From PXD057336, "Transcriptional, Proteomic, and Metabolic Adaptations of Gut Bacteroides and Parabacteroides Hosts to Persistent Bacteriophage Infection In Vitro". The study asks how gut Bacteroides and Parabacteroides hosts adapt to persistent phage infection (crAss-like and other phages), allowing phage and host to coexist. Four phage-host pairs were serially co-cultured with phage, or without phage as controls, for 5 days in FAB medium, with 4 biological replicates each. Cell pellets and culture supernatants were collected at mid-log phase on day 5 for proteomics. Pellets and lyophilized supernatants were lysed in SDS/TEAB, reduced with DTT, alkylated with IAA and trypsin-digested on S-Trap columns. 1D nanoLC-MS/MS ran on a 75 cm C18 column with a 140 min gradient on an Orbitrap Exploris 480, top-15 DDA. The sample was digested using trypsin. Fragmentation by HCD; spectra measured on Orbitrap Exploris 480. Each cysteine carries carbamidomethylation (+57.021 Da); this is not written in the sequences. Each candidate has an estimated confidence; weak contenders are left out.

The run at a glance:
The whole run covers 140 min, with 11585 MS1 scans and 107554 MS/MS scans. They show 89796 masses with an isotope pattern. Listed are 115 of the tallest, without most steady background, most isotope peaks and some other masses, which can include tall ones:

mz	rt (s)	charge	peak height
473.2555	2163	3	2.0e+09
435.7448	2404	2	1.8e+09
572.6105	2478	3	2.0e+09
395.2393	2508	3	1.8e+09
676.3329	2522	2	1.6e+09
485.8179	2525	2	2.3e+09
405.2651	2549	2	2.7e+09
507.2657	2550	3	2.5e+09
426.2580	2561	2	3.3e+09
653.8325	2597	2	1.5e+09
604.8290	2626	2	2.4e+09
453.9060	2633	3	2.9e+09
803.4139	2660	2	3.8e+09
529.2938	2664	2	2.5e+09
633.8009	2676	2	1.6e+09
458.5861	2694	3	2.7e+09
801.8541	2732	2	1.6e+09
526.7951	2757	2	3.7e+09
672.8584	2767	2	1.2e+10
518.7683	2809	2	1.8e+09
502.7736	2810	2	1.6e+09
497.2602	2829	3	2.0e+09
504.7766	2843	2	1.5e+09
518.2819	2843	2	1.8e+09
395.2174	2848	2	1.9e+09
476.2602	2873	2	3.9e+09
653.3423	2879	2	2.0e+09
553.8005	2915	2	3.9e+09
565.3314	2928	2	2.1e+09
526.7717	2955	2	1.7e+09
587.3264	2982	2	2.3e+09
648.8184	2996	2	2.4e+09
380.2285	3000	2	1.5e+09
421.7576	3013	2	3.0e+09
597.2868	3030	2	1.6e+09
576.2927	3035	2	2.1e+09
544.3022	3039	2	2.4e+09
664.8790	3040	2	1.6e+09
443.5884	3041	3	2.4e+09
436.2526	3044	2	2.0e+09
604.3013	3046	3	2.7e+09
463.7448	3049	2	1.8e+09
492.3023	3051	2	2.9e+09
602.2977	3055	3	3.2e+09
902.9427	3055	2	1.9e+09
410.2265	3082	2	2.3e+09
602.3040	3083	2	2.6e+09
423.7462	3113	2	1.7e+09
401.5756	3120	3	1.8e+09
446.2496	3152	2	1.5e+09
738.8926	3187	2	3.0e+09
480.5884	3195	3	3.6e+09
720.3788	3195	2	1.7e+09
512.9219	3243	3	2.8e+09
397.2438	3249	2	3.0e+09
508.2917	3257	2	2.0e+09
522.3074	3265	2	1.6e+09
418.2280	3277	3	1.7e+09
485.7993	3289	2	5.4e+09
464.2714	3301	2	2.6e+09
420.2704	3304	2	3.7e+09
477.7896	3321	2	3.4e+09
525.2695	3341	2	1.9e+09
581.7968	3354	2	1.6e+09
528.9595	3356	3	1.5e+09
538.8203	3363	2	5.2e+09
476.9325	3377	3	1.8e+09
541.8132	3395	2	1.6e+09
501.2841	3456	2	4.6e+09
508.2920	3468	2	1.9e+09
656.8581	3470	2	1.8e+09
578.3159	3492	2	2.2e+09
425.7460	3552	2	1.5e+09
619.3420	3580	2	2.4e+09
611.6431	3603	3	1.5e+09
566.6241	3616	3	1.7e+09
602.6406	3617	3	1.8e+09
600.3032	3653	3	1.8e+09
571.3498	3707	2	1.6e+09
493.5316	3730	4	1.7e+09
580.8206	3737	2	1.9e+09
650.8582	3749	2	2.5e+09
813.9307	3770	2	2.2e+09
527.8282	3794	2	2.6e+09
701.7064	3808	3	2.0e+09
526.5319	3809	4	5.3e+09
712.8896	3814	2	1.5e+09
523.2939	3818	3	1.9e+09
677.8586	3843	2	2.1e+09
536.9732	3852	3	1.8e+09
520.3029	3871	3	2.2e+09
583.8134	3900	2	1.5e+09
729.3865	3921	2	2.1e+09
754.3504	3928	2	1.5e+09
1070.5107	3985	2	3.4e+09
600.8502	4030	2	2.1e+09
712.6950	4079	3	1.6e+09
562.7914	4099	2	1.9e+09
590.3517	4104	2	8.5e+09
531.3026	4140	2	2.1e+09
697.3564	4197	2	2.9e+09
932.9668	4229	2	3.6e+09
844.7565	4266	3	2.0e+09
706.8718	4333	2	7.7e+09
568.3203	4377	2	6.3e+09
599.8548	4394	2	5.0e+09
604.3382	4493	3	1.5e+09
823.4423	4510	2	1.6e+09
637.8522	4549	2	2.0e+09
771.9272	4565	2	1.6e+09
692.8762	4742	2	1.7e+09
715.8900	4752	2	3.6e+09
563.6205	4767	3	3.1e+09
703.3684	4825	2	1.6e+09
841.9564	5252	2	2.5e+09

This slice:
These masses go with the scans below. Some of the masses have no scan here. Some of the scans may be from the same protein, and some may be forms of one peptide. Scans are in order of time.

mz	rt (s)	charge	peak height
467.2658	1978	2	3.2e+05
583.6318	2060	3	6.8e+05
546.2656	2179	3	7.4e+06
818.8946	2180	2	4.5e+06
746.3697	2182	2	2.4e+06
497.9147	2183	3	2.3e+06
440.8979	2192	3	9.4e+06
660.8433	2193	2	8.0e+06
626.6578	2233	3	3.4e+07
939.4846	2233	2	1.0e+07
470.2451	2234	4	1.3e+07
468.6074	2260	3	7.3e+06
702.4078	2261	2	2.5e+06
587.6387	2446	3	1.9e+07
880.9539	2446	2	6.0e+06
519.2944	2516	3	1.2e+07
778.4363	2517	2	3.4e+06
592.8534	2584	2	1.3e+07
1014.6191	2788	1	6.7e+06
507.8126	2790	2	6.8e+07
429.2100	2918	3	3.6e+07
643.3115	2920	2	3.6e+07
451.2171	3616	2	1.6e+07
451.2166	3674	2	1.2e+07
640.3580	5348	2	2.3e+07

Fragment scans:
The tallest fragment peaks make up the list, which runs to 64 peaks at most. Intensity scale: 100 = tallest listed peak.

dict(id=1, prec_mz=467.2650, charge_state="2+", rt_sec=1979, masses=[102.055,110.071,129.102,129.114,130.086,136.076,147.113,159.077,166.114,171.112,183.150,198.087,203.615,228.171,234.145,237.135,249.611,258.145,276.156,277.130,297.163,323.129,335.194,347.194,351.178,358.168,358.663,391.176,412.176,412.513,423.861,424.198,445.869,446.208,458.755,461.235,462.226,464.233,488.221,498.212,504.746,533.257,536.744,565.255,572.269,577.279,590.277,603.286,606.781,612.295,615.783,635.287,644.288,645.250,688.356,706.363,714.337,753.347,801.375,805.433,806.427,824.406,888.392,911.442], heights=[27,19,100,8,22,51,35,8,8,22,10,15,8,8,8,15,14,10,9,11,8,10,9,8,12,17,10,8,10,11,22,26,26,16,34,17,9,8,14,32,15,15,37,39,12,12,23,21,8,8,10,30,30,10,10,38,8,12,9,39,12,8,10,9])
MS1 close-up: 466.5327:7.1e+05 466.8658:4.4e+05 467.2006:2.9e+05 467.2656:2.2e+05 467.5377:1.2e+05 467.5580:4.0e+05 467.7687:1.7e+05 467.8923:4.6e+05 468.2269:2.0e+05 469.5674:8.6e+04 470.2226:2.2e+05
Ion assignments: 147.113 [y1]; 234.145 [y2]; 335.194 [y3]; 464.233 [y4]; 706.363 [y6]; 805.433 [y7]; 228.171 [b2]; 129.102 [y1-H2O]; 130.086 [y1-NH3]; 688.356 [y6-H2O]; 458.755 [prec-NH3^2+]; 102.055 [immonium E]
Plausible peptides: {"KVEIETSK": "99%"}
Likely interfering peptide: VHNM[Oxidation]M[Oxidation]YENAEK/3 at m/z 466.53, with 237.135 [b2]; 276.156 [y2]; 347.194 [y3]; 351.178 [b3]; 461.235 [y4]; 498.212 [b4]; 590.277 [y5]; 645.250 [b5]; 753.347 [y6]

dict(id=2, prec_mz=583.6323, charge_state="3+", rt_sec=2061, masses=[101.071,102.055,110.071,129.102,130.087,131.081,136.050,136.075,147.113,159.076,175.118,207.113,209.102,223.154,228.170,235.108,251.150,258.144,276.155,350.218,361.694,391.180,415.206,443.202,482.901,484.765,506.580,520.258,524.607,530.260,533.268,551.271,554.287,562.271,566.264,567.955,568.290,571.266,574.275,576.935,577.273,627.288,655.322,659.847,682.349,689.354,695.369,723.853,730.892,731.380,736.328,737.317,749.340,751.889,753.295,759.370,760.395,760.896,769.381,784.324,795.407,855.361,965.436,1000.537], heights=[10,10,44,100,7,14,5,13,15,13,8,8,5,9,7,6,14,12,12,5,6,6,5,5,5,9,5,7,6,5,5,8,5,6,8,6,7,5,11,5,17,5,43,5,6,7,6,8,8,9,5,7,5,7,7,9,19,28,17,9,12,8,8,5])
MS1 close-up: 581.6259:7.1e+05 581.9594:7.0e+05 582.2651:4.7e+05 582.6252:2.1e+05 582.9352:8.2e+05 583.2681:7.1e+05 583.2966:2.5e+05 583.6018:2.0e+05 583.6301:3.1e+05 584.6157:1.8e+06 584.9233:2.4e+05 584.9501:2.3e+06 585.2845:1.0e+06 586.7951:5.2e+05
Ion assignments: 147.113 [y1]; 689.354 [y5]; 659.847 [y11^2+]; 695.369 [y12^2+]; 730.892 [y13^2+]; 795.407 [y14^2+]; 554.287 [y15^3+]; 159.076 [b2]; 530.260 [b11^2+]; 129.102 [y1-H2O]; 130.087 [y1-NH3]; 258.144 [y2-NH3]; 131.081 [a2]; 101.071 [immonium Q]; 102.055 [immonium E]
Plausible peptides: {"SAEAAKSTEALEERQK with an M+1 precursor": "90%"}

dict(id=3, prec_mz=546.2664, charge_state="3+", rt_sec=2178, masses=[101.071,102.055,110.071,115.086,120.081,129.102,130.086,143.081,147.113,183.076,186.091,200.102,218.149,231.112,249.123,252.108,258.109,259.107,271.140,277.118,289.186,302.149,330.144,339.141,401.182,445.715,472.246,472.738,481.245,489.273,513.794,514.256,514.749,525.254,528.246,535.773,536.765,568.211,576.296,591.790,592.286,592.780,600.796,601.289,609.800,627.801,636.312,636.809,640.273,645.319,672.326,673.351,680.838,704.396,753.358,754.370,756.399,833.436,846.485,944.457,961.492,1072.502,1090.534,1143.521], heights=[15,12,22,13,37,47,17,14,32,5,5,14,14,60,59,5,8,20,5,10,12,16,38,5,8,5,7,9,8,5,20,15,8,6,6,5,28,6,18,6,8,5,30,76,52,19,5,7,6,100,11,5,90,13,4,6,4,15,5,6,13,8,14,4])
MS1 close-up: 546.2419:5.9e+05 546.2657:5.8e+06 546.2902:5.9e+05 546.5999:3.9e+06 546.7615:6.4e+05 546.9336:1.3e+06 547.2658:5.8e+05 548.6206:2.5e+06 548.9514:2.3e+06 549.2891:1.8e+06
Ion assignments: 147.113 [y1]; 218.149 [y2]; 289.186 [y3]; 576.296 [y6]; 704.396 [y7]; 833.436 [y8]; 961.492 [y9]; 481.245 [y9^2+]; 1090.534 [y10]; 609.800 [y11^2+]; 645.319 [y12^2+]; 680.838 [y13^2+]; 754.370 [y14^2+]; 277.118 [b2]; 129.102 [y1-H2O]; 130.086 [y1-NH3]; 472.738 [y9-NH3^2+]; 536.765 [y10-H2O^2+]; 600.796 [y11-H2O^2+]; 636.312 [y12-H2O^2+]; 636.809 [y12-NH3^2+]; 672.326 [y13-NH3^2+]; 259.107 [b2-H2O]; 330.144 [b3-H2O]; 401.182 [b4-H2O]; 102.055 [a1]; 249.123 [a2]; 115.086 [int. AA-CO]; 143.081 [int. AA]; 200.102 [int. AQ]; 258.109 [int. QE]; 271.140 [int. AAQ]; 101.071 [immonium Q]; 120.081 [immonium F]
Plausible peptides: {"EFAAQEQEKSAEAAK": "99%"}

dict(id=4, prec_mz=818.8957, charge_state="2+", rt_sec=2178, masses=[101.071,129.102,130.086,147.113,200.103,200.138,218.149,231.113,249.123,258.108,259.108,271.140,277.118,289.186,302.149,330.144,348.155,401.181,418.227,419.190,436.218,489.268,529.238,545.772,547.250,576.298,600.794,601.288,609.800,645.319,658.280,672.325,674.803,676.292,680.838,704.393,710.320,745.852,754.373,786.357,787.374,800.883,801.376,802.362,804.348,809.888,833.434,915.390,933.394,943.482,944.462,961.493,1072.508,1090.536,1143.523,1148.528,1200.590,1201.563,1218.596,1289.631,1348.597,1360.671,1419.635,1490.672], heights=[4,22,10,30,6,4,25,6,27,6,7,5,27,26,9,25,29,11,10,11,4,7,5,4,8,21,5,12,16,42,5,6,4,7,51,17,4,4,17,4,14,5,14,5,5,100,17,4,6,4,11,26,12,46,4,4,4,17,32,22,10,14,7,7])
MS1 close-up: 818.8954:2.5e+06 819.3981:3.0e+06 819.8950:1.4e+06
Same neutral mass as scan 3, at another charge and at about the same time. The peaks in common include scan 3's y7, y8, y9, y10, y11^2+, y12^2+, y13^2+ and y14^2+.
Ion assignments: 147.113 [y1]; 218.149 [y2]; 289.186 [y3]; 418.227 [y4]; 489.268 [y5]; 576.298 [y6]; 704.393 [y7]; 833.434 [y8]; 961.493 [y9]; 1090.536 [y10]; 545.772 [y10^2+]; 1218.596 [y11]; 609.800 [y11^2+]; 1289.631 [y12]; 645.319 [y12^2+]; 1360.671 [y13]; 680.838 [y13^2+]; 754.373 [y14^2+]; 277.118 [b2]; 348.155 [b3]; 419.190 [b4]; 547.250 [b5]; 676.292 [b6]; 804.348 [b7]; 933.394 [b8]; 1148.528 [b10]; 1348.597 [b12]; 674.803 [b12^2+]; 1419.635 [b13]; 710.320 [b13^2+]; 1490.672 [b14]; 129.102 [y1-H2O]; 130.086 [y1-NH3]; 200.138 [y2-H2O]; 943.482 [y9-H2O]; 944.462 [y9-NH3]; 1200.590 [y11-H2O]; 600.794 [y11-H2O^2+]; 672.325 [y13-NH3^2+]; 259.108 [b2-H2O]; 330.144 [b3-H2O]; 401.181 [b4-H2O]; 529.238 [b5-H2O]; 658.280 [b6-H2O]; 915.390 [b8-H2O]; 249.123 [a2]; 809.888 [prec-H2O^2+]; 200.103 [int. AQ]; 258.108 [int. QE]; 271.140 [int. AAQ]; 101.071 [immonium Q]
Plausible peptides: {"EFAAQEQEKSAEAAK": "99%"}

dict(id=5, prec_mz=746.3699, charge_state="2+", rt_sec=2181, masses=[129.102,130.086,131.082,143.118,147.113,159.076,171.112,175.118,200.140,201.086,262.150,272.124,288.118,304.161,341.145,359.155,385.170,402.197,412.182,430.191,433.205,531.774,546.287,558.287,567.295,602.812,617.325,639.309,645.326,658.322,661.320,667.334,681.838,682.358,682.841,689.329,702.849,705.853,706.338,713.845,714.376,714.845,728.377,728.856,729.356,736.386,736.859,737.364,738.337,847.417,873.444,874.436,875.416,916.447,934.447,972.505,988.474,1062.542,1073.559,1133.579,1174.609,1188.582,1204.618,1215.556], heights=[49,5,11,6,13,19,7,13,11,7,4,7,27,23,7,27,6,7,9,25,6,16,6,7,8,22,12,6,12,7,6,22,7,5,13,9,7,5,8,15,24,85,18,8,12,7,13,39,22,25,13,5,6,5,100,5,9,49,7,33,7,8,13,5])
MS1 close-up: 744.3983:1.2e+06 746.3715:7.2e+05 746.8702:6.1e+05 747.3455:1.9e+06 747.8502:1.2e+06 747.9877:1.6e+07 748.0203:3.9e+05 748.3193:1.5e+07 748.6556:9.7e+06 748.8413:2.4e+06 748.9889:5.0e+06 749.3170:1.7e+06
Ion assignments: 175.118 [y1]; 304.161 [y2]; 433.205 [y3]; 546.287 [y4]; 617.325 [y5]; 847.417 [y7]; 934.447 [y8]; 1062.542 [y9]; 531.774 [y9^2+]; 1133.579 [y10]; 567.295 [y10^2+]; 1204.618 [y11]; 602.812 [y11^2+]; 667.334 [y12^2+]; 702.849 [y13^2+]; 159.076 [b2]; 288.118 [b3]; 359.155 [b4]; 430.191 [b5]; 558.287 [b6]; 645.326 [b7]; 875.416 [b9]; 1188.582 [b12]; 916.447 [y8-H2O]; 658.322 [y12-H2O^2+]; 341.145 [b4-H2O]; 412.182 [b5-H2O]; 131.082 [a2]; 402.197 [a5]; 737.364 [prec-H2O^2+]; 200.140 [int. AK]; 201.086 [int. AE]; 272.124 [int. AEA]
Plausible peptides: {"SAEAAKSTEALEER": "99%"}

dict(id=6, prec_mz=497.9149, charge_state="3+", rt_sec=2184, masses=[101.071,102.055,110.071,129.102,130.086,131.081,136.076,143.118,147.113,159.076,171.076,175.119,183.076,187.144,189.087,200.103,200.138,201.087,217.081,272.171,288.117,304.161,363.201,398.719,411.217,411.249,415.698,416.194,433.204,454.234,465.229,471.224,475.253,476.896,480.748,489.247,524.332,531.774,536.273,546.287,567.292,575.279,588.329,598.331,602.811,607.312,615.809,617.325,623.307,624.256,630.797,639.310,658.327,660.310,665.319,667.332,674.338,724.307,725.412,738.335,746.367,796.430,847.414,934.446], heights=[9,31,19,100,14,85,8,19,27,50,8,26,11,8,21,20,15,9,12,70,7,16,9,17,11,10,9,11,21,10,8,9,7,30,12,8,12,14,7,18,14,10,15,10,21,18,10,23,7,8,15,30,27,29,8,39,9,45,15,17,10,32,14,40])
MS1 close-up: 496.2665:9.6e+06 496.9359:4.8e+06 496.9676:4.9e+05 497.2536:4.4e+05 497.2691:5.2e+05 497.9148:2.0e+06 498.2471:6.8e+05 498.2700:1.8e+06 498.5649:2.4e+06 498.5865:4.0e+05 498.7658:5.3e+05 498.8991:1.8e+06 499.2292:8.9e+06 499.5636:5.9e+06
The same neutral mass as scan 5, at another charge and at about the same time. Recurring here: scan 5's y4, y5, y7, y8, y9^2+, y10^2+, y11^2+ and y12^2+.
Ion assignments: 175.119 [y1]; 304.161 [y2]; 433.204 [y3]; 546.287 [y4]; 617.325 [y5]; 847.414 [y7]; 934.446 [y8]; 531.774 [y9^2+]; 567.292 [y10^2+]; 602.811 [y11^2+]; 667.332 [y12^2+]; 159.076 [b2]; 288.117 [b3]; 746.367 [b8]; 415.698 [y7-NH3^2+]; 658.327 [y12-H2O^2+]; 131.081 [a2]; 102.055 [immonium E]
Plausible peptides: {"SAEAAKSTEALEER": "99%"}

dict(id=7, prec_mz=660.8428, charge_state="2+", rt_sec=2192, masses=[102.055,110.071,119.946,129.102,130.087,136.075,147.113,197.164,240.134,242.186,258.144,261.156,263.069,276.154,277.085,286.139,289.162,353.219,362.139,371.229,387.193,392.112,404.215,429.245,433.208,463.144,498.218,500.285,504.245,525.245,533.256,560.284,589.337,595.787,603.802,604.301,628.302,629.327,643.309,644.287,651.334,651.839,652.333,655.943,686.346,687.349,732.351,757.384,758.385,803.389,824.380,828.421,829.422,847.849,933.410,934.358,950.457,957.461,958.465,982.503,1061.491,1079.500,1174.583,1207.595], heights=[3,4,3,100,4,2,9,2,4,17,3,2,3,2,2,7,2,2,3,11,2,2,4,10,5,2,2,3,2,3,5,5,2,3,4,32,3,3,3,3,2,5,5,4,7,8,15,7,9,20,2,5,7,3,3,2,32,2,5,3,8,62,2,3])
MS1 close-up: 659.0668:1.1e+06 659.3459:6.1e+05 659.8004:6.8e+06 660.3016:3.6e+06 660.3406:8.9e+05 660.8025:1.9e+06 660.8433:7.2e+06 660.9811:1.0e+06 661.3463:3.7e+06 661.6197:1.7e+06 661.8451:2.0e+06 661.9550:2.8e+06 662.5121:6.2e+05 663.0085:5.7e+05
Ion assignments: 147.113 [y1]; 276.154 [y2]; 404.215 [y3]; 533.256 [y4]; 732.351 [y6]; 803.389 [y7]; 950.457 [y8]; 1079.500 [y9]; 1207.595 [y10]; 604.301 [y10^2+]; 242.186 [b2]; 371.229 [b3]; 589.337 [b5]; 1174.583 [b10]; 129.102 [y1-H2O]; 130.087 [y1-NH3]; 258.144 [y2-H2O]; 643.309 [y5-H2O]; 644.287 [y5-NH3]; 1061.491 [y9-H2O]; 595.787 [y10-NH3^2+]; 353.219 [b3-H2O]; 500.285 [b4-H2O]; 651.839 [prec-H2O^2+]; 652.333 [prec-NH3^2+]; 102.055 [immonium E]
Plausible peptides: {"IKEFAAQEQEK": "99%"}
Likely interfering peptide: VDM[Oxidation]EAAGEAPANK/2 at m/z 659.80, with 261.156 [y2]; 362.139 [b3]; 429.245 [y4]; 629.327 [y6]; 686.346 [y7]; 757.384 [y8]; 828.421 [y9]; 957.461 [y10]

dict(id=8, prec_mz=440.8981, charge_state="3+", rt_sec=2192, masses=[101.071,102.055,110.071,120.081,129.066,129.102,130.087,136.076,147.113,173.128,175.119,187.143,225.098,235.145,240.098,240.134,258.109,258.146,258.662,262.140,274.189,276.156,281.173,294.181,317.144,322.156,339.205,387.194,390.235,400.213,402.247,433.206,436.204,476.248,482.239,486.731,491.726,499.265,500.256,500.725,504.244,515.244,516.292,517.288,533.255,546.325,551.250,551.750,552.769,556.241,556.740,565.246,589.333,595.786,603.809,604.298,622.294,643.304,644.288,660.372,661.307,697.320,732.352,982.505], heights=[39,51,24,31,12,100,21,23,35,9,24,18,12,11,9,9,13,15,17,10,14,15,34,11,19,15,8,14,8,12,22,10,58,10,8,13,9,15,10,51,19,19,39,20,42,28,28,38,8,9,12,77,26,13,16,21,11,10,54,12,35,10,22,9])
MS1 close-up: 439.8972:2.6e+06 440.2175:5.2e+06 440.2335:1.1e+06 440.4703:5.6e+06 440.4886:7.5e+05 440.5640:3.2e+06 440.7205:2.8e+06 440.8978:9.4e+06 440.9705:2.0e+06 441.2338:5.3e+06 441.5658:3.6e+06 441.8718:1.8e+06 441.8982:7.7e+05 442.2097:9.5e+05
Same neutral mass as scan 7, in a different charge state and at about the same time. The peaks in common include that scan's b5, y1, y2, y4, y6 and y10^2+.
Ion assignments: 147.113 [y1]; 276.156 [y2]; 533.255 [y4]; 661.307 [y5]; 732.352 [y6]; 604.298 [y10^2+]; 589.333 [b5]; 660.372 [b6]; 129.102 [y1-H2O]; 130.087 [y1-NH3]; 258.146 [y2-H2O]; 515.244 [y4-H2O]; 643.304 [y5-H2O]; 644.288 [y5-NH3]; 322.156 [y5-H2O^2+]; 595.786 [y10-NH3^2+]; 476.248 [int. KEFA]; 101.071 [immonium Q]; 102.055 [immonium E]; 120.081 [immonium F]
Plausible peptides: {"IKEFAAQEQEK": "99%"}

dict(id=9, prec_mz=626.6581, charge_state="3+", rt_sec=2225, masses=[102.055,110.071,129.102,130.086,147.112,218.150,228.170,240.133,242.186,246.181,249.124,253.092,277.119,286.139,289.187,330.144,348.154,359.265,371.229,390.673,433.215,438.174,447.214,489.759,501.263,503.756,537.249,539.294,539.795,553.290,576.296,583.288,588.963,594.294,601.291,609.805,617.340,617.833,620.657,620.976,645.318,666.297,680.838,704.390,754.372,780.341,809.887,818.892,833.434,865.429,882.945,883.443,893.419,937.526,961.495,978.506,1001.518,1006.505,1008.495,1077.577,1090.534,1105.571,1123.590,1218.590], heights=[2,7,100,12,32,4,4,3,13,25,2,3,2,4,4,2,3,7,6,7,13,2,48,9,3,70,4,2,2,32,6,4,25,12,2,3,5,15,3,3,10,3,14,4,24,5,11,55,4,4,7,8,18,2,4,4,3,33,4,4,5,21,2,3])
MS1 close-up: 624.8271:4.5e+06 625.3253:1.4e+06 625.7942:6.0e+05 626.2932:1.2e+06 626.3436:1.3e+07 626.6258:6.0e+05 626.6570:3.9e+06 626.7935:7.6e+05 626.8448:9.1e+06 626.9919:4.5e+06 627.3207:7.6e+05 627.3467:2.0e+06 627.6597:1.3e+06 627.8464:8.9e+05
Relative to scan 3, the neutral mass is about 241.18 Da heavier. Shared peaks include scan 3's y7, y8, y9, y10, y11^2+, y12^2+, y13^2+ and y14^2+.
Ion assignments: 147.112 [y1]; 218.150 [y2]; 289.187 [y3]; 576.296 [y6]; 704.390 [y7]; 833.434 [y8]; 961.495 [y9]; 1090.534 [y10]; 1218.590 [y11]; 609.805 [y11^2+]; 645.318 [y12^2+]; 680.838 [y13^2+]; 754.372 [y14^2+]; 818.892 [y15^2+]; 882.945 [y16^2+]; 588.963 [y16^3+]; 242.186 [b2]; 371.229 [b3]; 129.102 [y1-H2O]; 130.086 [y1-NH3]; 601.291 [y11-NH3^2+]; 809.887 [y15-H2O^2+]; 620.657 [prec-H2O^3+]; 620.976 [prec-NH3^3+]; 330.144 [int. EFA-H2O]; 348.154 [int. EFA]; 102.055 [immonium E]; 883.443 [y16^2+ M+1]
Plausible peptides: {"IKEFAAQEQEKSAEAAK": "99%"}
Likely interfering peptide: HGARDENILVK/2 at m/z 626.34, with 246.181 [y2]; 359.265 [y3]; 537.249 [b5]; 666.297 [b6]; 780.341 [b7]; 893.419 [b8]; 1006.505 [b9]; 1105.571 [b10]

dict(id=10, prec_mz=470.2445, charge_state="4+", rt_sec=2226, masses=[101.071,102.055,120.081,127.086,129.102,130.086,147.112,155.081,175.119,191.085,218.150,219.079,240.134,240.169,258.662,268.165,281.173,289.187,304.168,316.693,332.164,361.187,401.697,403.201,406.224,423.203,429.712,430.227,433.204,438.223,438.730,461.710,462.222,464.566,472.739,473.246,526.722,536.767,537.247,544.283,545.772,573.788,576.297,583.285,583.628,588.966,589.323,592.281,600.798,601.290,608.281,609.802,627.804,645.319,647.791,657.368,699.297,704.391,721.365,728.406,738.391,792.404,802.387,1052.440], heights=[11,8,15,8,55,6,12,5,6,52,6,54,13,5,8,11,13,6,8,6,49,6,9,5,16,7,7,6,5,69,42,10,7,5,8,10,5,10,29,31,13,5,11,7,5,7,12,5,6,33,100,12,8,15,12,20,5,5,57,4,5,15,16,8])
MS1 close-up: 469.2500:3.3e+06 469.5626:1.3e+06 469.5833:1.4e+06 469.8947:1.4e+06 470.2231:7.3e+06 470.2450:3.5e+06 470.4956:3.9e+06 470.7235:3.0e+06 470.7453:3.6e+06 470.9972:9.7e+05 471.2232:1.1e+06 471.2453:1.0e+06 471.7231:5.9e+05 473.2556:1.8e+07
The same neutral mass as scan 9, at another charge and at about the same time. Recurring here: that scan's y1, y2, y3, y6, y7, y11^2+, y12^2+ and y16^3+.
Ion assignments: 147.112 [y1]; 218.150 [y2]; 289.187 [y3]; 576.297 [y6]; 704.391 [y7]; 545.772 [y10^2+]; 609.802 [y11^2+]; 645.319 [y12^2+]; 588.966 [y16^3+]; 129.102 [y1-H2O]; 130.086 [y1-NH3]; 472.739 [y9-NH3^2+]; 536.767 [y10-H2O^2+]; 600.798 [y11-H2O^2+]; 601.290 [y11-NH3^2+]; 101.071 [immonium Q]; 102.055 [immonium E]; 120.081 [immonium F]
Plausible peptides: {"IKEFAAQEQEKSAEAAK": "99%"}
Likely interfering peptide: M[Oxidation]AIANTM[Oxidation]R/2 at m/z 470.22, with 175.119 [y1]; 219.079 [b2]; 332.164 [b3]; 403.201 [b4]; 423.203 [y3]; 537.247 [y4]; 608.281 [y5]; 721.365 [y6]; 792.404 [y7]

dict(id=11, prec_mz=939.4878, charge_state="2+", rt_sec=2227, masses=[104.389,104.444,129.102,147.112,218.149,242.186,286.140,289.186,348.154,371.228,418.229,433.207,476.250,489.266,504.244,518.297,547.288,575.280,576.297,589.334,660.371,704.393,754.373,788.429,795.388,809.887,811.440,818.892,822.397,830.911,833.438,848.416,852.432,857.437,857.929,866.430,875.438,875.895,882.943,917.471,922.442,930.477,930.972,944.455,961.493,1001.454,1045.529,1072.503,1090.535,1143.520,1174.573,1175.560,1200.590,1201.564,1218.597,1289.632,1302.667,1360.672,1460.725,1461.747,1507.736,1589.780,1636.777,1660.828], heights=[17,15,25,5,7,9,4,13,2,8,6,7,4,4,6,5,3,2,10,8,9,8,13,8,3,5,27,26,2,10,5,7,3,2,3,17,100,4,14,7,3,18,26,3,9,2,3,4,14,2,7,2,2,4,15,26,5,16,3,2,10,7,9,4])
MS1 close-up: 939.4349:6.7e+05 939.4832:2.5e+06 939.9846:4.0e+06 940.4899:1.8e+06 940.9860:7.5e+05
Same neutral mass as scan 9, in a different charge state and at about the same time. Shared peaks include that scan's y7, y8, y9, y10, y11, y14^2+, y15^2+ and y16^2+.
Ion assignments: 147.112 [y1]; 218.149 [y2]; 289.186 [y3]; 418.229 [y4]; 489.266 [y5]; 576.297 [y6]; 704.393 [y7]; 833.438 [y8]; 961.493 [y9]; 1090.535 [y10]; 1218.597 [y11]; 1289.632 [y12]; 1360.672 [y13]; 1507.736 [y14]; 754.373 [y14^2+]; 1636.777 [y15]; 818.892 [y15^2+]; 882.943 [y16^2+]; 242.186 [b2]; 371.228 [b3]; 518.297 [b4]; 589.334 [b5]; 660.371 [b6]; 788.429 [b7]; 917.471 [b8]; 1045.529 [b9]; 1174.573 [b10]; 1302.667 [b11]; 1460.725 [b13]; 1589.780 [b14]; 795.388 [b14^2+]; 1660.828 [b15]; 830.911 [b15^2+]; 866.430 [b16^2+]; 129.102 [y1-H2O]; 1200.590 [y11-H2O]; 1201.564 [y11-NH3]; 809.887 [y15-H2O^2+]; 822.397 [b15-NH3^2+]; 930.477 [prec-H2O^2+]; 930.972 [prec-NH3^2+]; 348.154 [int. EFA]; 476.250 [int. KEFA]
Plausible peptides: {"IKEFAAQEQEKSAEAAK": "99%"}

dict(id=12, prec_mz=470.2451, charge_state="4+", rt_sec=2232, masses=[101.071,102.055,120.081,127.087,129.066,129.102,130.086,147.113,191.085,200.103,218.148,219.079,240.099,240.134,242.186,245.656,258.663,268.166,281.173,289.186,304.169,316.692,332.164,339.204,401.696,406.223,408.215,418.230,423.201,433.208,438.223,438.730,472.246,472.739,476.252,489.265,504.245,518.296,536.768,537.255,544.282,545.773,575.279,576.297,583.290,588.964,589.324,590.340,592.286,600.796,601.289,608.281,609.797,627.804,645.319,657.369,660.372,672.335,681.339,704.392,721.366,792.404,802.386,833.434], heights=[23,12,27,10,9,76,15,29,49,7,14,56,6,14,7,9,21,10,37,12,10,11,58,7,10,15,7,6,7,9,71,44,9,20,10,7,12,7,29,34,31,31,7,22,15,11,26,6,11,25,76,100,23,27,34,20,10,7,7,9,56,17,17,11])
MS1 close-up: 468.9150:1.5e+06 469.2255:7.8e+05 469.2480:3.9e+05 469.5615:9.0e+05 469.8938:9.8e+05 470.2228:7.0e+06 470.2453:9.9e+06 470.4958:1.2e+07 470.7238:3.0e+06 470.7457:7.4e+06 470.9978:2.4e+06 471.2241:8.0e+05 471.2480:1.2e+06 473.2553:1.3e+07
Same neutral mass as scan 9, at another charge and at about the same time. The peaks in common include scan 9's y2, y3, y6, y7, y8, y11^2+, y12^2+ and y16^3+.
Ion assignments: 147.113 [y1]; 218.148 [y2]; 289.186 [y3]; 418.230 [y4]; 489.265 [y5]; 576.297 [y6]; 704.392 [y7]; 833.434 [y8]; 545.773 [y10^2+]; 609.797 [y11^2+]; 645.319 [y12^2+]; 588.964 [y16^3+]; 242.186 [b2]; 518.296 [b4]; 660.372 [b6]; 129.102 [y1-H2O]; 130.086 [y1-NH3]; 408.215 [y8-H2O^2+]; 472.739 [y9-NH3^2+]; 536.768 [y10-H2O^2+]; 537.255 [y10-NH3^2+]; 600.796 [y11-H2O^2+]; 601.289 [y11-NH3^2+]; 476.252 [int. KEFA]; 101.071 [immonium Q]; 102.055 [immonium E]; 120.081 [immonium F]
Plausible peptides: {"IKEFAAQEQEKSAEAAK": "99%"}
Likely interfering peptide: M[Oxidation]AIANTM[Oxidation]R/2 at m/z 470.22, with 219.079 [b2]; 332.164 [b3]; 423.201 [y3]; 608.281 [y5]; 721.366 [y6]; 792.404 [y7]

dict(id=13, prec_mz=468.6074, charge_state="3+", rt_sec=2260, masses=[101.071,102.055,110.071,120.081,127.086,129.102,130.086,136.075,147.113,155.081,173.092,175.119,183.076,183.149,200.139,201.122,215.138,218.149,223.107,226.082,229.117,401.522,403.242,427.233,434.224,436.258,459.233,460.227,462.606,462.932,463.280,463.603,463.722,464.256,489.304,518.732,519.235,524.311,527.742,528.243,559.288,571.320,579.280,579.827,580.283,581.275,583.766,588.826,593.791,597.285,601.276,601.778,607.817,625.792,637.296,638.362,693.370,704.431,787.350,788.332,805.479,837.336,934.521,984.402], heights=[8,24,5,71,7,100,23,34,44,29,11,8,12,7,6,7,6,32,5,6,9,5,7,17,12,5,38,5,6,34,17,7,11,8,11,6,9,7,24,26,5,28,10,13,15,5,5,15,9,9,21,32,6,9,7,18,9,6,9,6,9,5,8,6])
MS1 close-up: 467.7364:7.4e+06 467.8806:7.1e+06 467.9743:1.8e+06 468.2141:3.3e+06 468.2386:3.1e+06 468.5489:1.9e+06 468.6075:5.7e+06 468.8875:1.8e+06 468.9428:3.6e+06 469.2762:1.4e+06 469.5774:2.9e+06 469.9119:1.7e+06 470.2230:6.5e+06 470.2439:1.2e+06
Relative to scan 1, this peptide measures about 470.28 Da heavier. Recurring here: that scan's y1. Shifted by that mass: that scan's y2 to 704.431 (y7 here), y3 to 805.479 (y8 here), y4 to 934.521 (y9 here).
Ion assignments: 147.113 [y1]; 218.149 [y2]; 489.304 [y5]; 704.431 [y7]; 805.479 [y8]; 403.242 [y8^2+]; 934.521 [y9]; 524.311 [y10^2+]; 588.826 [y11^2+]; 638.362 [y12^2+]; 129.102 [y1-H2O]; 130.086 [y1-NH3]; 200.139 [y2-H2O]; 201.122 [y2-NH3]; 579.827 [y11-H2O^2+]; 462.606 [prec-H2O^3+]; 462.932 [prec-NH3^3+]; 102.055 [immonium E]
Plausible peptides: {"KVEIETSKASIAK": "99%"}

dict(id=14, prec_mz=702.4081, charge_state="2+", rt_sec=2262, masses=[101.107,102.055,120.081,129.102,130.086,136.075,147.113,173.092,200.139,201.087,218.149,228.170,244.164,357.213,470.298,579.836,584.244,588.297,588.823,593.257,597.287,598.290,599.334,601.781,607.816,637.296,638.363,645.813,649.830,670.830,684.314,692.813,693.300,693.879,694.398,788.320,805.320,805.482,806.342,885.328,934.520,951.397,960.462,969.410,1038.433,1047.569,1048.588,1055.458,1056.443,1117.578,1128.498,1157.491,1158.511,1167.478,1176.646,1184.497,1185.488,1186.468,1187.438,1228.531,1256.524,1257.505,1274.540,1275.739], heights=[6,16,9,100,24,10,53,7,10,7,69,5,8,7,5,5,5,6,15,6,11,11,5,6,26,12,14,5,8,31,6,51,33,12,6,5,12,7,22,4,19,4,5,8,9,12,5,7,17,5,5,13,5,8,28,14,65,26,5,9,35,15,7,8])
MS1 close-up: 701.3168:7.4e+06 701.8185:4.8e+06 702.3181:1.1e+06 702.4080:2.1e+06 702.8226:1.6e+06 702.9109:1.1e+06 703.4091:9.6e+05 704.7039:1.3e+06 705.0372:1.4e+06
The same neutral mass as scan 13, in a different charge state and at about the same time. Recurring here: scan 13's y1, y2, y8, y9, y11^2+ and y12^2+.
Ion assignments: 147.113 [y1]; 218.149 [y2]; 805.482 [y8]; 934.520 [y9]; 1176.646 [y11]; 588.823 [y11^2+]; 638.363 [y12^2+]; 228.170 [b2]; 357.213 [b3]; 470.298 [b4]; 599.334 [b5]; 129.102 [y1-H2O]; 130.086 [y1-NH3]; 200.139 [y2-H2O]; 101.107 [a1]; 102.055 [immonium E]
Plausible peptides: {"KVEIETSKASIAK": "99%"}

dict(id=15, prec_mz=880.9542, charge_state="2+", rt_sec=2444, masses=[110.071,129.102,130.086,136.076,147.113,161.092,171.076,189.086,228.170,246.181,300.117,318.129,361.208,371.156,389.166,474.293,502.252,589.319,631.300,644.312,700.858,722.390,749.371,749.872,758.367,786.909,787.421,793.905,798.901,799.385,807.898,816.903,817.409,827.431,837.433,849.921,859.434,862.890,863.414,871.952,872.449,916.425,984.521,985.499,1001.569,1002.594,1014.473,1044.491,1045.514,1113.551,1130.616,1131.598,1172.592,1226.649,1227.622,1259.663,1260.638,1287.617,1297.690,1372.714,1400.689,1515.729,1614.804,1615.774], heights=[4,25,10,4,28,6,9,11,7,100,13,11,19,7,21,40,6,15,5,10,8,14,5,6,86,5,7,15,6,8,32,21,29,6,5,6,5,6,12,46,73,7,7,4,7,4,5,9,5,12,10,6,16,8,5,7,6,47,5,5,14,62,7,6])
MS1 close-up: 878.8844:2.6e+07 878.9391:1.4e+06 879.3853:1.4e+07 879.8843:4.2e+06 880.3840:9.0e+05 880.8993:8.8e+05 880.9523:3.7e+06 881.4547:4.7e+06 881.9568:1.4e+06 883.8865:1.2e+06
Ion assignments: 147.113 [y1]; 246.181 [y2]; 361.208 [y3]; 474.293 [y4]; 589.319 [y5]; 1001.569 [y8]; 1130.616 [y9]; 1259.663 [y10]; 722.390 [y12^2+]; 786.909 [y13^2+]; 837.433 [y14^2+]; 189.086 [b2]; 318.129 [b3]; 389.166 [b4]; 502.252 [b5]; 631.300 [b6]; 916.425 [b8]; 1044.491 [b9]; 1172.592 [b10]; 1287.617 [b11]; 644.312 [b11^2+]; 1400.689 [b12]; 700.858 [b12^2+]; 1515.729 [b13]; 758.367 [b13^2+]; 1614.804 [b14]; 807.898 [b14^2+]; 129.102 [y1-H2O]; 130.086 [y1-NH3]; 228.170 [y2-H2O]; 171.076 [b2-H2O]; 300.117 [b3-H2O]; 371.156 [b4-H2O]; 749.371 [b13-H2O^2+]; 798.901 [b14-H2O^2+]; 799.385 [b14-NH3^2+]; 161.092 [a2]; 871.952 [prec-H2O^2+]; 872.449 [prec-NH3^2+]; 749.872 [b13-H2O^2+ M+1]
Plausible peptides: {"STEALEERQKDLDVK": "99%"}

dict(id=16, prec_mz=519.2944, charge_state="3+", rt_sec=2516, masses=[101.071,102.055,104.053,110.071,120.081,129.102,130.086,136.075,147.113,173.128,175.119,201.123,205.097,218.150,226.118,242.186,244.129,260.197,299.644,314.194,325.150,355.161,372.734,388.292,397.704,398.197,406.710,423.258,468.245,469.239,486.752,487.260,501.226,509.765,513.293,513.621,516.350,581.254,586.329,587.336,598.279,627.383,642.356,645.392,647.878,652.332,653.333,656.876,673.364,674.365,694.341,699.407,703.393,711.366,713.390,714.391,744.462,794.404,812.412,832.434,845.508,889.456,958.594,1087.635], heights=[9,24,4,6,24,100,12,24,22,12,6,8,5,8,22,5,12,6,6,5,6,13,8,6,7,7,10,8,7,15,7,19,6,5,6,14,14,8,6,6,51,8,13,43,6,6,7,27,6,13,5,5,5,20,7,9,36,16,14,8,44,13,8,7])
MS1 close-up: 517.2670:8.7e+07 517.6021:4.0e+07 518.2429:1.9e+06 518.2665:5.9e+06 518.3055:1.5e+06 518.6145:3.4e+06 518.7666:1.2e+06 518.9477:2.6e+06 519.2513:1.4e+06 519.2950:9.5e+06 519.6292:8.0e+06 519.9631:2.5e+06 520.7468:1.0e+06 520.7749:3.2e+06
Ion assignments: 147.113 [y1]; 260.197 [y2]; 388.292 [y3]; 516.350 [y4]; 645.392 [y5]; 744.462 [y6]; 372.734 [y6^2+]; 845.508 [y7]; 423.258 [y7^2+]; 958.594 [y8]; 1087.635 [y9]; 656.876 [y11^2+]; 714.391 [y12^2+]; 244.129 [b2]; 469.239 [b4]; 598.279 [b5]; 299.644 [b5^2+]; 711.366 [b6]; 812.412 [b7]; 406.710 [b7^2+]; 129.102 [y1-H2O]; 130.086 [y1-NH3]; 242.186 [y2-H2O]; 627.383 [y5-H2O]; 314.194 [y5-H2O^2+]; 647.878 [y11-H2O^2+]; 226.118 [b2-H2O]; 581.254 [b5-NH3]; 694.341 [b6-NH3]; 794.404 [b7-H2O]; 397.704 [b7-H2O^2+]; 398.197 [b7-NH3^2+]; 513.293 [prec-H2O^3+]; 513.621 [prec-NH3^3+]; 173.128 [int. TV-CO]; 201.123 [int. TV]; 355.161 [int. PQE]; 468.245 [int. PQEL]; 101.071 [immonium Q]; 102.055 [immonium E]
Plausible peptides: {"KDPQELTVEQKLK": "99%"}

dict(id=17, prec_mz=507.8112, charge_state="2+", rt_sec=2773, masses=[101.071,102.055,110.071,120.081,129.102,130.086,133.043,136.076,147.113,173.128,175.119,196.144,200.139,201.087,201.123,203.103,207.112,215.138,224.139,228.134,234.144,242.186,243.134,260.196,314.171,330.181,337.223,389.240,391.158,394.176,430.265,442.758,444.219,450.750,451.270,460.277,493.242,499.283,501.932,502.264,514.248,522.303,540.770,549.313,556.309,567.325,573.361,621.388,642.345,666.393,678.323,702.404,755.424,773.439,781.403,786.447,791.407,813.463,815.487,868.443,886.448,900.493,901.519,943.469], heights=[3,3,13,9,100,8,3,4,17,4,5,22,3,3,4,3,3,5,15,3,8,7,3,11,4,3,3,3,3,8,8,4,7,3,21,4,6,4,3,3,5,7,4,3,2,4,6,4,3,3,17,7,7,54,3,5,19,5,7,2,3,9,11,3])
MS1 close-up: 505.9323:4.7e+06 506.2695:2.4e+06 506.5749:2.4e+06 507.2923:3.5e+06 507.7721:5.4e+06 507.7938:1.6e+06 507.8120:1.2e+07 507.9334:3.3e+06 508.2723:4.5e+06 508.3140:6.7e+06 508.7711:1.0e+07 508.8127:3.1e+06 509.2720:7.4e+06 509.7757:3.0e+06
Ion assignments: 147.113 [y1]; 260.196 [y2]; 389.240 [y3]; 460.277 [y4]; 573.361 [y5]; 702.404 [y6]; 773.439 [y7]; 451.270 [y8^2+]; 242.186 [b2]; 755.424 [b7]; 129.102 [y1-H2O]; 130.086 [y1-NH3]; 442.758 [y8-NH3^2+]; 314.171 [int. AEI]; 102.055 [immonium E]
Plausible peptides: {"IKAEIAELK": "98%"}

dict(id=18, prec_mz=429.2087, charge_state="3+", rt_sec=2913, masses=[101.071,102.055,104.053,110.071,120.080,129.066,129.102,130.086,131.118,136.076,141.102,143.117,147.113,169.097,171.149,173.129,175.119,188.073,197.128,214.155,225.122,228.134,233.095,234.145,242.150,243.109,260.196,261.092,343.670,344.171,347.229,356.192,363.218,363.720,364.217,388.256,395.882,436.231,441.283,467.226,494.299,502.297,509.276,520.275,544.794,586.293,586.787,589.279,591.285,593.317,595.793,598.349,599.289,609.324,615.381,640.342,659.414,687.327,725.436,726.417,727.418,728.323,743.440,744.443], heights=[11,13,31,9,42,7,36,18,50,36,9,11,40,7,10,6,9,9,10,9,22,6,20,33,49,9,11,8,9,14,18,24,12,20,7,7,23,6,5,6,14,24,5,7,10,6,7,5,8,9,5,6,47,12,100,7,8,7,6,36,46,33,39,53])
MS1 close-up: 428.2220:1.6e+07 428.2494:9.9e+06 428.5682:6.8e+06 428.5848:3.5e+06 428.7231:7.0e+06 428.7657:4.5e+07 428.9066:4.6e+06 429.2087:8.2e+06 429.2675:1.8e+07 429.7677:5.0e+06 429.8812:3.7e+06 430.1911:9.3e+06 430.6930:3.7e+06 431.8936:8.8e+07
Ion assignments: 147.113 [y1]; 234.145 [y2]; 347.229 [y3]; 494.299 [y4]; 609.324 [y5]; 586.293 [y9^2+]; 129.102 [y1-H2O]; 130.086 [y1-NH3]; 102.055 [immonium E]; 120.080 [immonium F]; 136.076 [immonium Y]
Plausible peptides: {"NNREYDFLSK": "99%"}

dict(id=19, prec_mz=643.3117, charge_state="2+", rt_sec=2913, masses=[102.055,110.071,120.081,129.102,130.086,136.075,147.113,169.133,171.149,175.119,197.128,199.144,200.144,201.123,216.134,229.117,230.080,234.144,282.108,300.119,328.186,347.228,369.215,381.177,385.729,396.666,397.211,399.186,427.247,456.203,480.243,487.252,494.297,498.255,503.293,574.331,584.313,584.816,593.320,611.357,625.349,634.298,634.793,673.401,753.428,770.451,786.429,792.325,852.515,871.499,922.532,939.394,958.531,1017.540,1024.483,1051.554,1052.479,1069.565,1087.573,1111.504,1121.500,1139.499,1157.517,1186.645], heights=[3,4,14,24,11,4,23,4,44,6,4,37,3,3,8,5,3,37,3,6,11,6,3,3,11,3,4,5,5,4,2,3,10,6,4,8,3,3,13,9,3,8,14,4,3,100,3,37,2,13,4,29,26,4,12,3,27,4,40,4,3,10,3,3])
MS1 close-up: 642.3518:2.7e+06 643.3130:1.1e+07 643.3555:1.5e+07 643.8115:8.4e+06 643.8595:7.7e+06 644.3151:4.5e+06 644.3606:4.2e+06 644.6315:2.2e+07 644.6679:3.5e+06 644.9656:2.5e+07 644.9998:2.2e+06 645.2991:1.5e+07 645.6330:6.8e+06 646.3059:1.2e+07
The same neutral mass as scan 18, at another charge and at about the same time. The peaks in common include that scan's y1, y2, y3 and y4.
Ion assignments: 147.113 [y1]; 234.144 [y2]; 347.228 [y3]; 494.297 [y4]; 792.325 [b6]; 396.666 [b6^2+]; 939.394 [b7]; 1052.479 [b8]; 1139.499 [b9]; 129.102 [y1-H2O]; 130.086 [y1-NH3]; 216.134 [y2-H2O]; 1121.500 [b9-H2O]; 1024.483 [a8]; 634.793 [prec-NH3^2+]; 102.055 [immonium E]; 120.081 [immonium F]; 136.075 [immonium Y]
Plausible peptides: {"NNREYDFLSK": "90%"}
Likely interfering peptide: VVESTPVATAGVR/2 at m/z 643.35, with 175.119 [y1]; 199.144 [b2]; 328.186 [b3]; 503.293 [y5]; 574.331 [y6]; 673.401 [y7]; 770.451 [y8]; 871.499 [y9]; 958.531 [y10]; 1087.573 [y11]; 1186.645 [y12]

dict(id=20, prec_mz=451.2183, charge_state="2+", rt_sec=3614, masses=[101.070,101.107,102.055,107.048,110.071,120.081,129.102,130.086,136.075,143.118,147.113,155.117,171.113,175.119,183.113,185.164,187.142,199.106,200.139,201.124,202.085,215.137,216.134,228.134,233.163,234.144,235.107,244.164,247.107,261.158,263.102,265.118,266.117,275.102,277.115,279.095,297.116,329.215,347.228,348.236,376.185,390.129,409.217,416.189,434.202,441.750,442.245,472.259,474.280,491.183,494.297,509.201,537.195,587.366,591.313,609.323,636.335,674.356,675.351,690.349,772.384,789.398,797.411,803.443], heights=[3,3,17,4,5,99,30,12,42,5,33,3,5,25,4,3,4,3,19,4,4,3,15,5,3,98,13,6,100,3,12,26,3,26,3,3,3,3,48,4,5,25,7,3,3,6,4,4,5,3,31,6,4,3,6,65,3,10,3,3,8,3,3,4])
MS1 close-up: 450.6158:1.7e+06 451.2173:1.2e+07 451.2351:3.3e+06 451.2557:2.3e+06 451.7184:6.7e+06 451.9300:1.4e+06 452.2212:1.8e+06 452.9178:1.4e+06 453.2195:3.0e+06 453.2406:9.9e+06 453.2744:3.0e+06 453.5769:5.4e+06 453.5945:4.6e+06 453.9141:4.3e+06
Against scan 18, this peptide measures about 384.18 Da lighter. The peaks in common include scan 18's y1, y2, y3, y4 and y5.
Ion assignments: 147.113 [y1]; 234.144 [y2]; 347.228 [y3]; 494.297 [y4]; 609.323 [y5]; 772.384 [y6]; 129.102 [y1-H2O]; 130.086 [y1-NH3]; 216.134 [y2-H2O]; 329.215 [y3-H2O]; 591.313 [y5-H2O]; 275.102 [b2-H2O]; 390.129 [b3-H2O]; 537.195 [b4-H2O]; 102.055 [a1]; 265.118 [a2]; 183.113 [int. LS-H2O]; 201.124 [int. LS]; 233.163 [int. FL-CO]; 235.107 [int. DF-CO]; 261.158 [int. FL]; 263.102 [int. DF]; 279.095 [int. YD]; 376.185 [int. DFL]; 101.107 [immonium K]; 120.081 [immonium F]; 136.075 [immonium Y]
Plausible peptides: {"EYDFLSK": "99%"}

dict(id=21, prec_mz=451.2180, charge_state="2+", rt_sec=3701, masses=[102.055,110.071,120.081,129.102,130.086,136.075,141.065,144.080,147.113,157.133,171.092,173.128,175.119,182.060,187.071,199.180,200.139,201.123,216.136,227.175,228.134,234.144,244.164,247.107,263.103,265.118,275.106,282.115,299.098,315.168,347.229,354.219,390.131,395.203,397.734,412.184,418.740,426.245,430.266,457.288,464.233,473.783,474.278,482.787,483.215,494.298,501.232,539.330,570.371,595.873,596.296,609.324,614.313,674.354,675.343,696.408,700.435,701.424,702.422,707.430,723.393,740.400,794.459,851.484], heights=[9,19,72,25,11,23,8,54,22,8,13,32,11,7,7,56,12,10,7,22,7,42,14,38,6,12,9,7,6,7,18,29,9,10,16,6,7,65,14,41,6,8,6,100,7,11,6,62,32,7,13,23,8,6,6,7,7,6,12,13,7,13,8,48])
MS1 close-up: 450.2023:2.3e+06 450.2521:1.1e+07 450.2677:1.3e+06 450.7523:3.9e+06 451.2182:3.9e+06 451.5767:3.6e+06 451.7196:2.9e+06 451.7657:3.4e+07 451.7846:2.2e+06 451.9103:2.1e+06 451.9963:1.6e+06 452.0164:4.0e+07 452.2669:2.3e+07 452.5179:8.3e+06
The same precursor as scan 20. Recurring here: that scan's y1, y2, y3, y4 and y5.
Ion assignments: 147.113 [y1]; 234.144 [y2]; 347.229 [y3]; 494.298 [y4]; 609.324 [y5]; 129.102 [y1-H2O]; 130.086 [y1-NH3]; 216.136 [y2-H2O]; 275.106 [b2-H2O]; 390.131 [b3-H2O]; 102.055 [a1]; 265.118 [a2]; 120.081 [immonium F]; 136.075 [immonium Y]
Plausible peptides: {"EYDFLSK": "99%"}
Likely interfering peptide: ILADGGSIIIGSHLGRPK/4 at m/z 451.77, with 227.175 [b2]; 244.164 [y2]; 457.288 [y4]; 570.371 [y5]; 614.313 [b7]; 707.430 [y6]; 794.459 [y7]; 851.484 [y8]

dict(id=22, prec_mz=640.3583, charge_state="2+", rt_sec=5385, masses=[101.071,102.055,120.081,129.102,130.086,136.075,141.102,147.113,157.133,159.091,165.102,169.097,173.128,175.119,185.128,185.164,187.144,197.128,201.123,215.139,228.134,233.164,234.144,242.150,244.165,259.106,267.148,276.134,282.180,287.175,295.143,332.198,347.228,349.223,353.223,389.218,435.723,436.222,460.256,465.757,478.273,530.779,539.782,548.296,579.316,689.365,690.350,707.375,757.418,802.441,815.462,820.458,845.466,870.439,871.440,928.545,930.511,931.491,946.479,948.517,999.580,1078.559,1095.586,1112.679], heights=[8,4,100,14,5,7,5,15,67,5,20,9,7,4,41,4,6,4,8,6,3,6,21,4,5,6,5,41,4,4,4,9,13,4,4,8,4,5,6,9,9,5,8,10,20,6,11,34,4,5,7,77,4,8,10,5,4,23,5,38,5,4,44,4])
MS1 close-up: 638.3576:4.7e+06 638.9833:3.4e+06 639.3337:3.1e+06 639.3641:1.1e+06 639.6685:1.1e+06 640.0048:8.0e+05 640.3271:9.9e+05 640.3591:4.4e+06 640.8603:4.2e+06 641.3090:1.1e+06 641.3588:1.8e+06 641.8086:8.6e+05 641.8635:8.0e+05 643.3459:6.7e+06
Ion assignments: 147.113 [y1]; 234.144 [y2]; 347.228 [y3]; 478.273 [y4]; 579.316 [y5]; 707.375 [y6]; 820.458 [y7]; 948.517 [y8]; 1095.586 [y9]; 548.296 [y9^2+]; 185.128 [b2]; 332.198 [b3]; 460.256 [b4]; 802.441 [b7]; 129.102 [y1-H2O]; 130.086 [y1-NH3]; 689.365 [y6-H2O]; 690.350 [y6-NH3]; 930.511 [y8-H2O]; 931.491 [y8-NH3]; 465.757 [y8-H2O^2+]; 1078.559 [y9-NH3]; 539.782 [y9-NH3^2+]; 157.133 [a2]; 173.128 [int. LS-CO]; 201.123 [int. LS]; 242.150 [int. QL]; 276.134 [int. FQ]; 389.218 [int. LFQ]; 101.071 [immonium Q]; 120.081 [immonium F]
Plausible peptides: {"ALFQLQTMLSK": "99%"}

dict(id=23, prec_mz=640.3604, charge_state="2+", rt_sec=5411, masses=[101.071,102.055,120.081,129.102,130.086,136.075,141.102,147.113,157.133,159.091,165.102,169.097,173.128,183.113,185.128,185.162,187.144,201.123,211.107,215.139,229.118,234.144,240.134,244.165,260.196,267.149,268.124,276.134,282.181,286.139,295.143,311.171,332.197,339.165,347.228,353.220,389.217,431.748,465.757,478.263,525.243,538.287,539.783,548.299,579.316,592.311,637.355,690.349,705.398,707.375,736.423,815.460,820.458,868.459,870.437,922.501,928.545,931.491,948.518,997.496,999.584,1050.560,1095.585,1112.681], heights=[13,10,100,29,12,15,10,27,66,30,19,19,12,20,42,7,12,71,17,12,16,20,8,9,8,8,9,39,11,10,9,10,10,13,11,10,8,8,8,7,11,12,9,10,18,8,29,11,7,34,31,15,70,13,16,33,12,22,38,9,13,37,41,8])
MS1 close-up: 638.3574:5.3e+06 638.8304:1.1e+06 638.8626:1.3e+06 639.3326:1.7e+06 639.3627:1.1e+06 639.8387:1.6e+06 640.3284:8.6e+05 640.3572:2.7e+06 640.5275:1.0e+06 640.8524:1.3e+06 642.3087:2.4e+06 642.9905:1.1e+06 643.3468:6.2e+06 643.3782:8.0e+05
The same precursor as scan 22 and at about the same time. The peaks in common include that scan's y3, y4, y5, y6, y7, y8, y9 and y9^2+.
Ion assignments: 147.113 [y1]; 234.144 [y2]; 347.228 [y3]; 478.263 [y4]; 579.316 [y5]; 707.375 [y6]; 820.458 [y7]; 948.518 [y8]; 1095.585 [y9]; 548.299 [y9^2+]; 185.128 [b2]; 332.197 [b3]; 129.102 [y1-H2O]; 130.086 [y1-NH3]; 690.349 [y6-NH3]; 931.491 [y8-NH3]; 465.757 [y8-H2O^2+]; 539.783 [y9-NH3^2+]; 157.133 [a2]; 173.128 [int. LS-CO]; 183.113 [int. LS-H2O]; 201.123 [int. LS]; 276.134 [int. FQ]; 389.217 [int. LFQ]; 101.071 [immonium Q]; 120.081 [immonium F]
Plausible peptides: {"ALFQLQTMLSK": "99%"}
Likely interfering peptide: EVGAWVVDYIK/2 at m/z 639.84, with 229.118 [b2]; 260.196 [y2]; 286.139 [b3]; 538.287 [y4]; 637.355 [y5]; 736.423 [y6]; 922.501 [y7]; 1050.560 [y9]

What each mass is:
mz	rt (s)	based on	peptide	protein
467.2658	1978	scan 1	KVEIETSK	C4-type zinc ribbon domain-containing protein (A0A3E4I7M2)
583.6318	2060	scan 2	SAEAAKSTEALEERQK with an M+1 precursor	C4-type zinc ribbon domain-containing protein (A0A3E4I7M2)
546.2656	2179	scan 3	EFAAQEQEKSAEAAK	C4-type zinc ribbon domain-containing protein (A0A3E4I7M2)
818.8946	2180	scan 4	EFAAQEQEKSAEAAK	C4-type zinc ribbon domain-containing protein (A0A3E4I7M2)
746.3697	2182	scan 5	SAEAAKSTEALEER	C4-type zinc ribbon domain-containing protein (A0A3E4I7M2)
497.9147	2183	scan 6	SAEAAKSTEALEER	C4-type zinc ribbon domain-containing protein (A0A3E4I7M2)
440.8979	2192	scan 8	IKEFAAQEQEK	C4-type zinc ribbon domain-containing protein (A0A3E4I7M2)
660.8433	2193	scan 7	IKEFAAQEQEK	C4-type zinc ribbon domain-containing protein (A0A3E4I7M2)
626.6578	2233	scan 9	IKEFAAQEQEKSAEAAK	C4-type zinc ribbon domain-containing protein (A0A3E4I7M2)
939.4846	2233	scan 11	IKEFAAQEQEKSAEAAK	C4-type zinc ribbon domain-containing protein (A0A3E4I7M2)
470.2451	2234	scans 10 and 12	IKEFAAQEQEKSAEAAK	C4-type zinc ribbon domain-containing protein (A0A3E4I7M2)
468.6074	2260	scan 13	KVEIETSKASIAK	C4-type zinc ribbon domain-containing protein (A0A3E4I7M2)
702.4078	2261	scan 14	KVEIETSKASIAK	C4-type zinc ribbon domain-containing protein (A0A3E4I7M2)
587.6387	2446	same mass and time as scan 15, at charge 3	STEALEERQKDLDVK	C4-type zinc ribbon domain-containing protein (A0A3E4I7M2)
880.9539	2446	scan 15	STEALEERQKDLDVK	C4-type zinc ribbon domain-containing protein (A0A3E4I7M2)
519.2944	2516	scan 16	KDPQELTVEQKLK	C4-type zinc ribbon domain-containing protein (A0A3E4I7M2)
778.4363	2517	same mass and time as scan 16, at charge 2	KDPQELTVEQKLK	C4-type zinc ribbon domain-containing protein (A0A3E4I7M2)
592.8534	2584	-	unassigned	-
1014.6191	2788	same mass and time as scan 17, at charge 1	IKAEIAELK	C4-type zinc ribbon domain-containing protein (A0A3E4I7M2)
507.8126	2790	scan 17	IKAEIAELK	C4-type zinc ribbon domain-containing protein (A0A3E4I7M2)
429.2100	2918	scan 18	NNREYDFLSK	C4-type zinc ribbon domain-containing protein (A0A3E4I7M2)
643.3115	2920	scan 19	NNREYDFLSK	C4-type zinc ribbon domain-containing protein (A0A3E4I7M2)
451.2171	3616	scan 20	EYDFLSK	C4-type zinc ribbon domain-containing protein (A0A3E4I7M2)
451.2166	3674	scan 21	EYDFLSK	C4-type zinc ribbon domain-containing protein (A0A3E4I7M2)
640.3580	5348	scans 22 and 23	ALFQLQTMLSK	C4-type zinc ribbon domain-containing protein (A0A3E4I7M2)

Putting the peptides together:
- Scans 1, 2, 3, 4, 5, 6, 7, 8, 9, 10, 11, 12, 13, 14, 15, 16, 17, 18, 19, 20, 21, 22 and 23: 13 peptides of C4-type zinc ribbon domain-containing protein (DWX27_05380, A0A3E4I7M2, Bacteroides intestinalis). These scans cover residues 7-30, 62-70, 77-89, 99-108 and 124-155 of its 272 residues.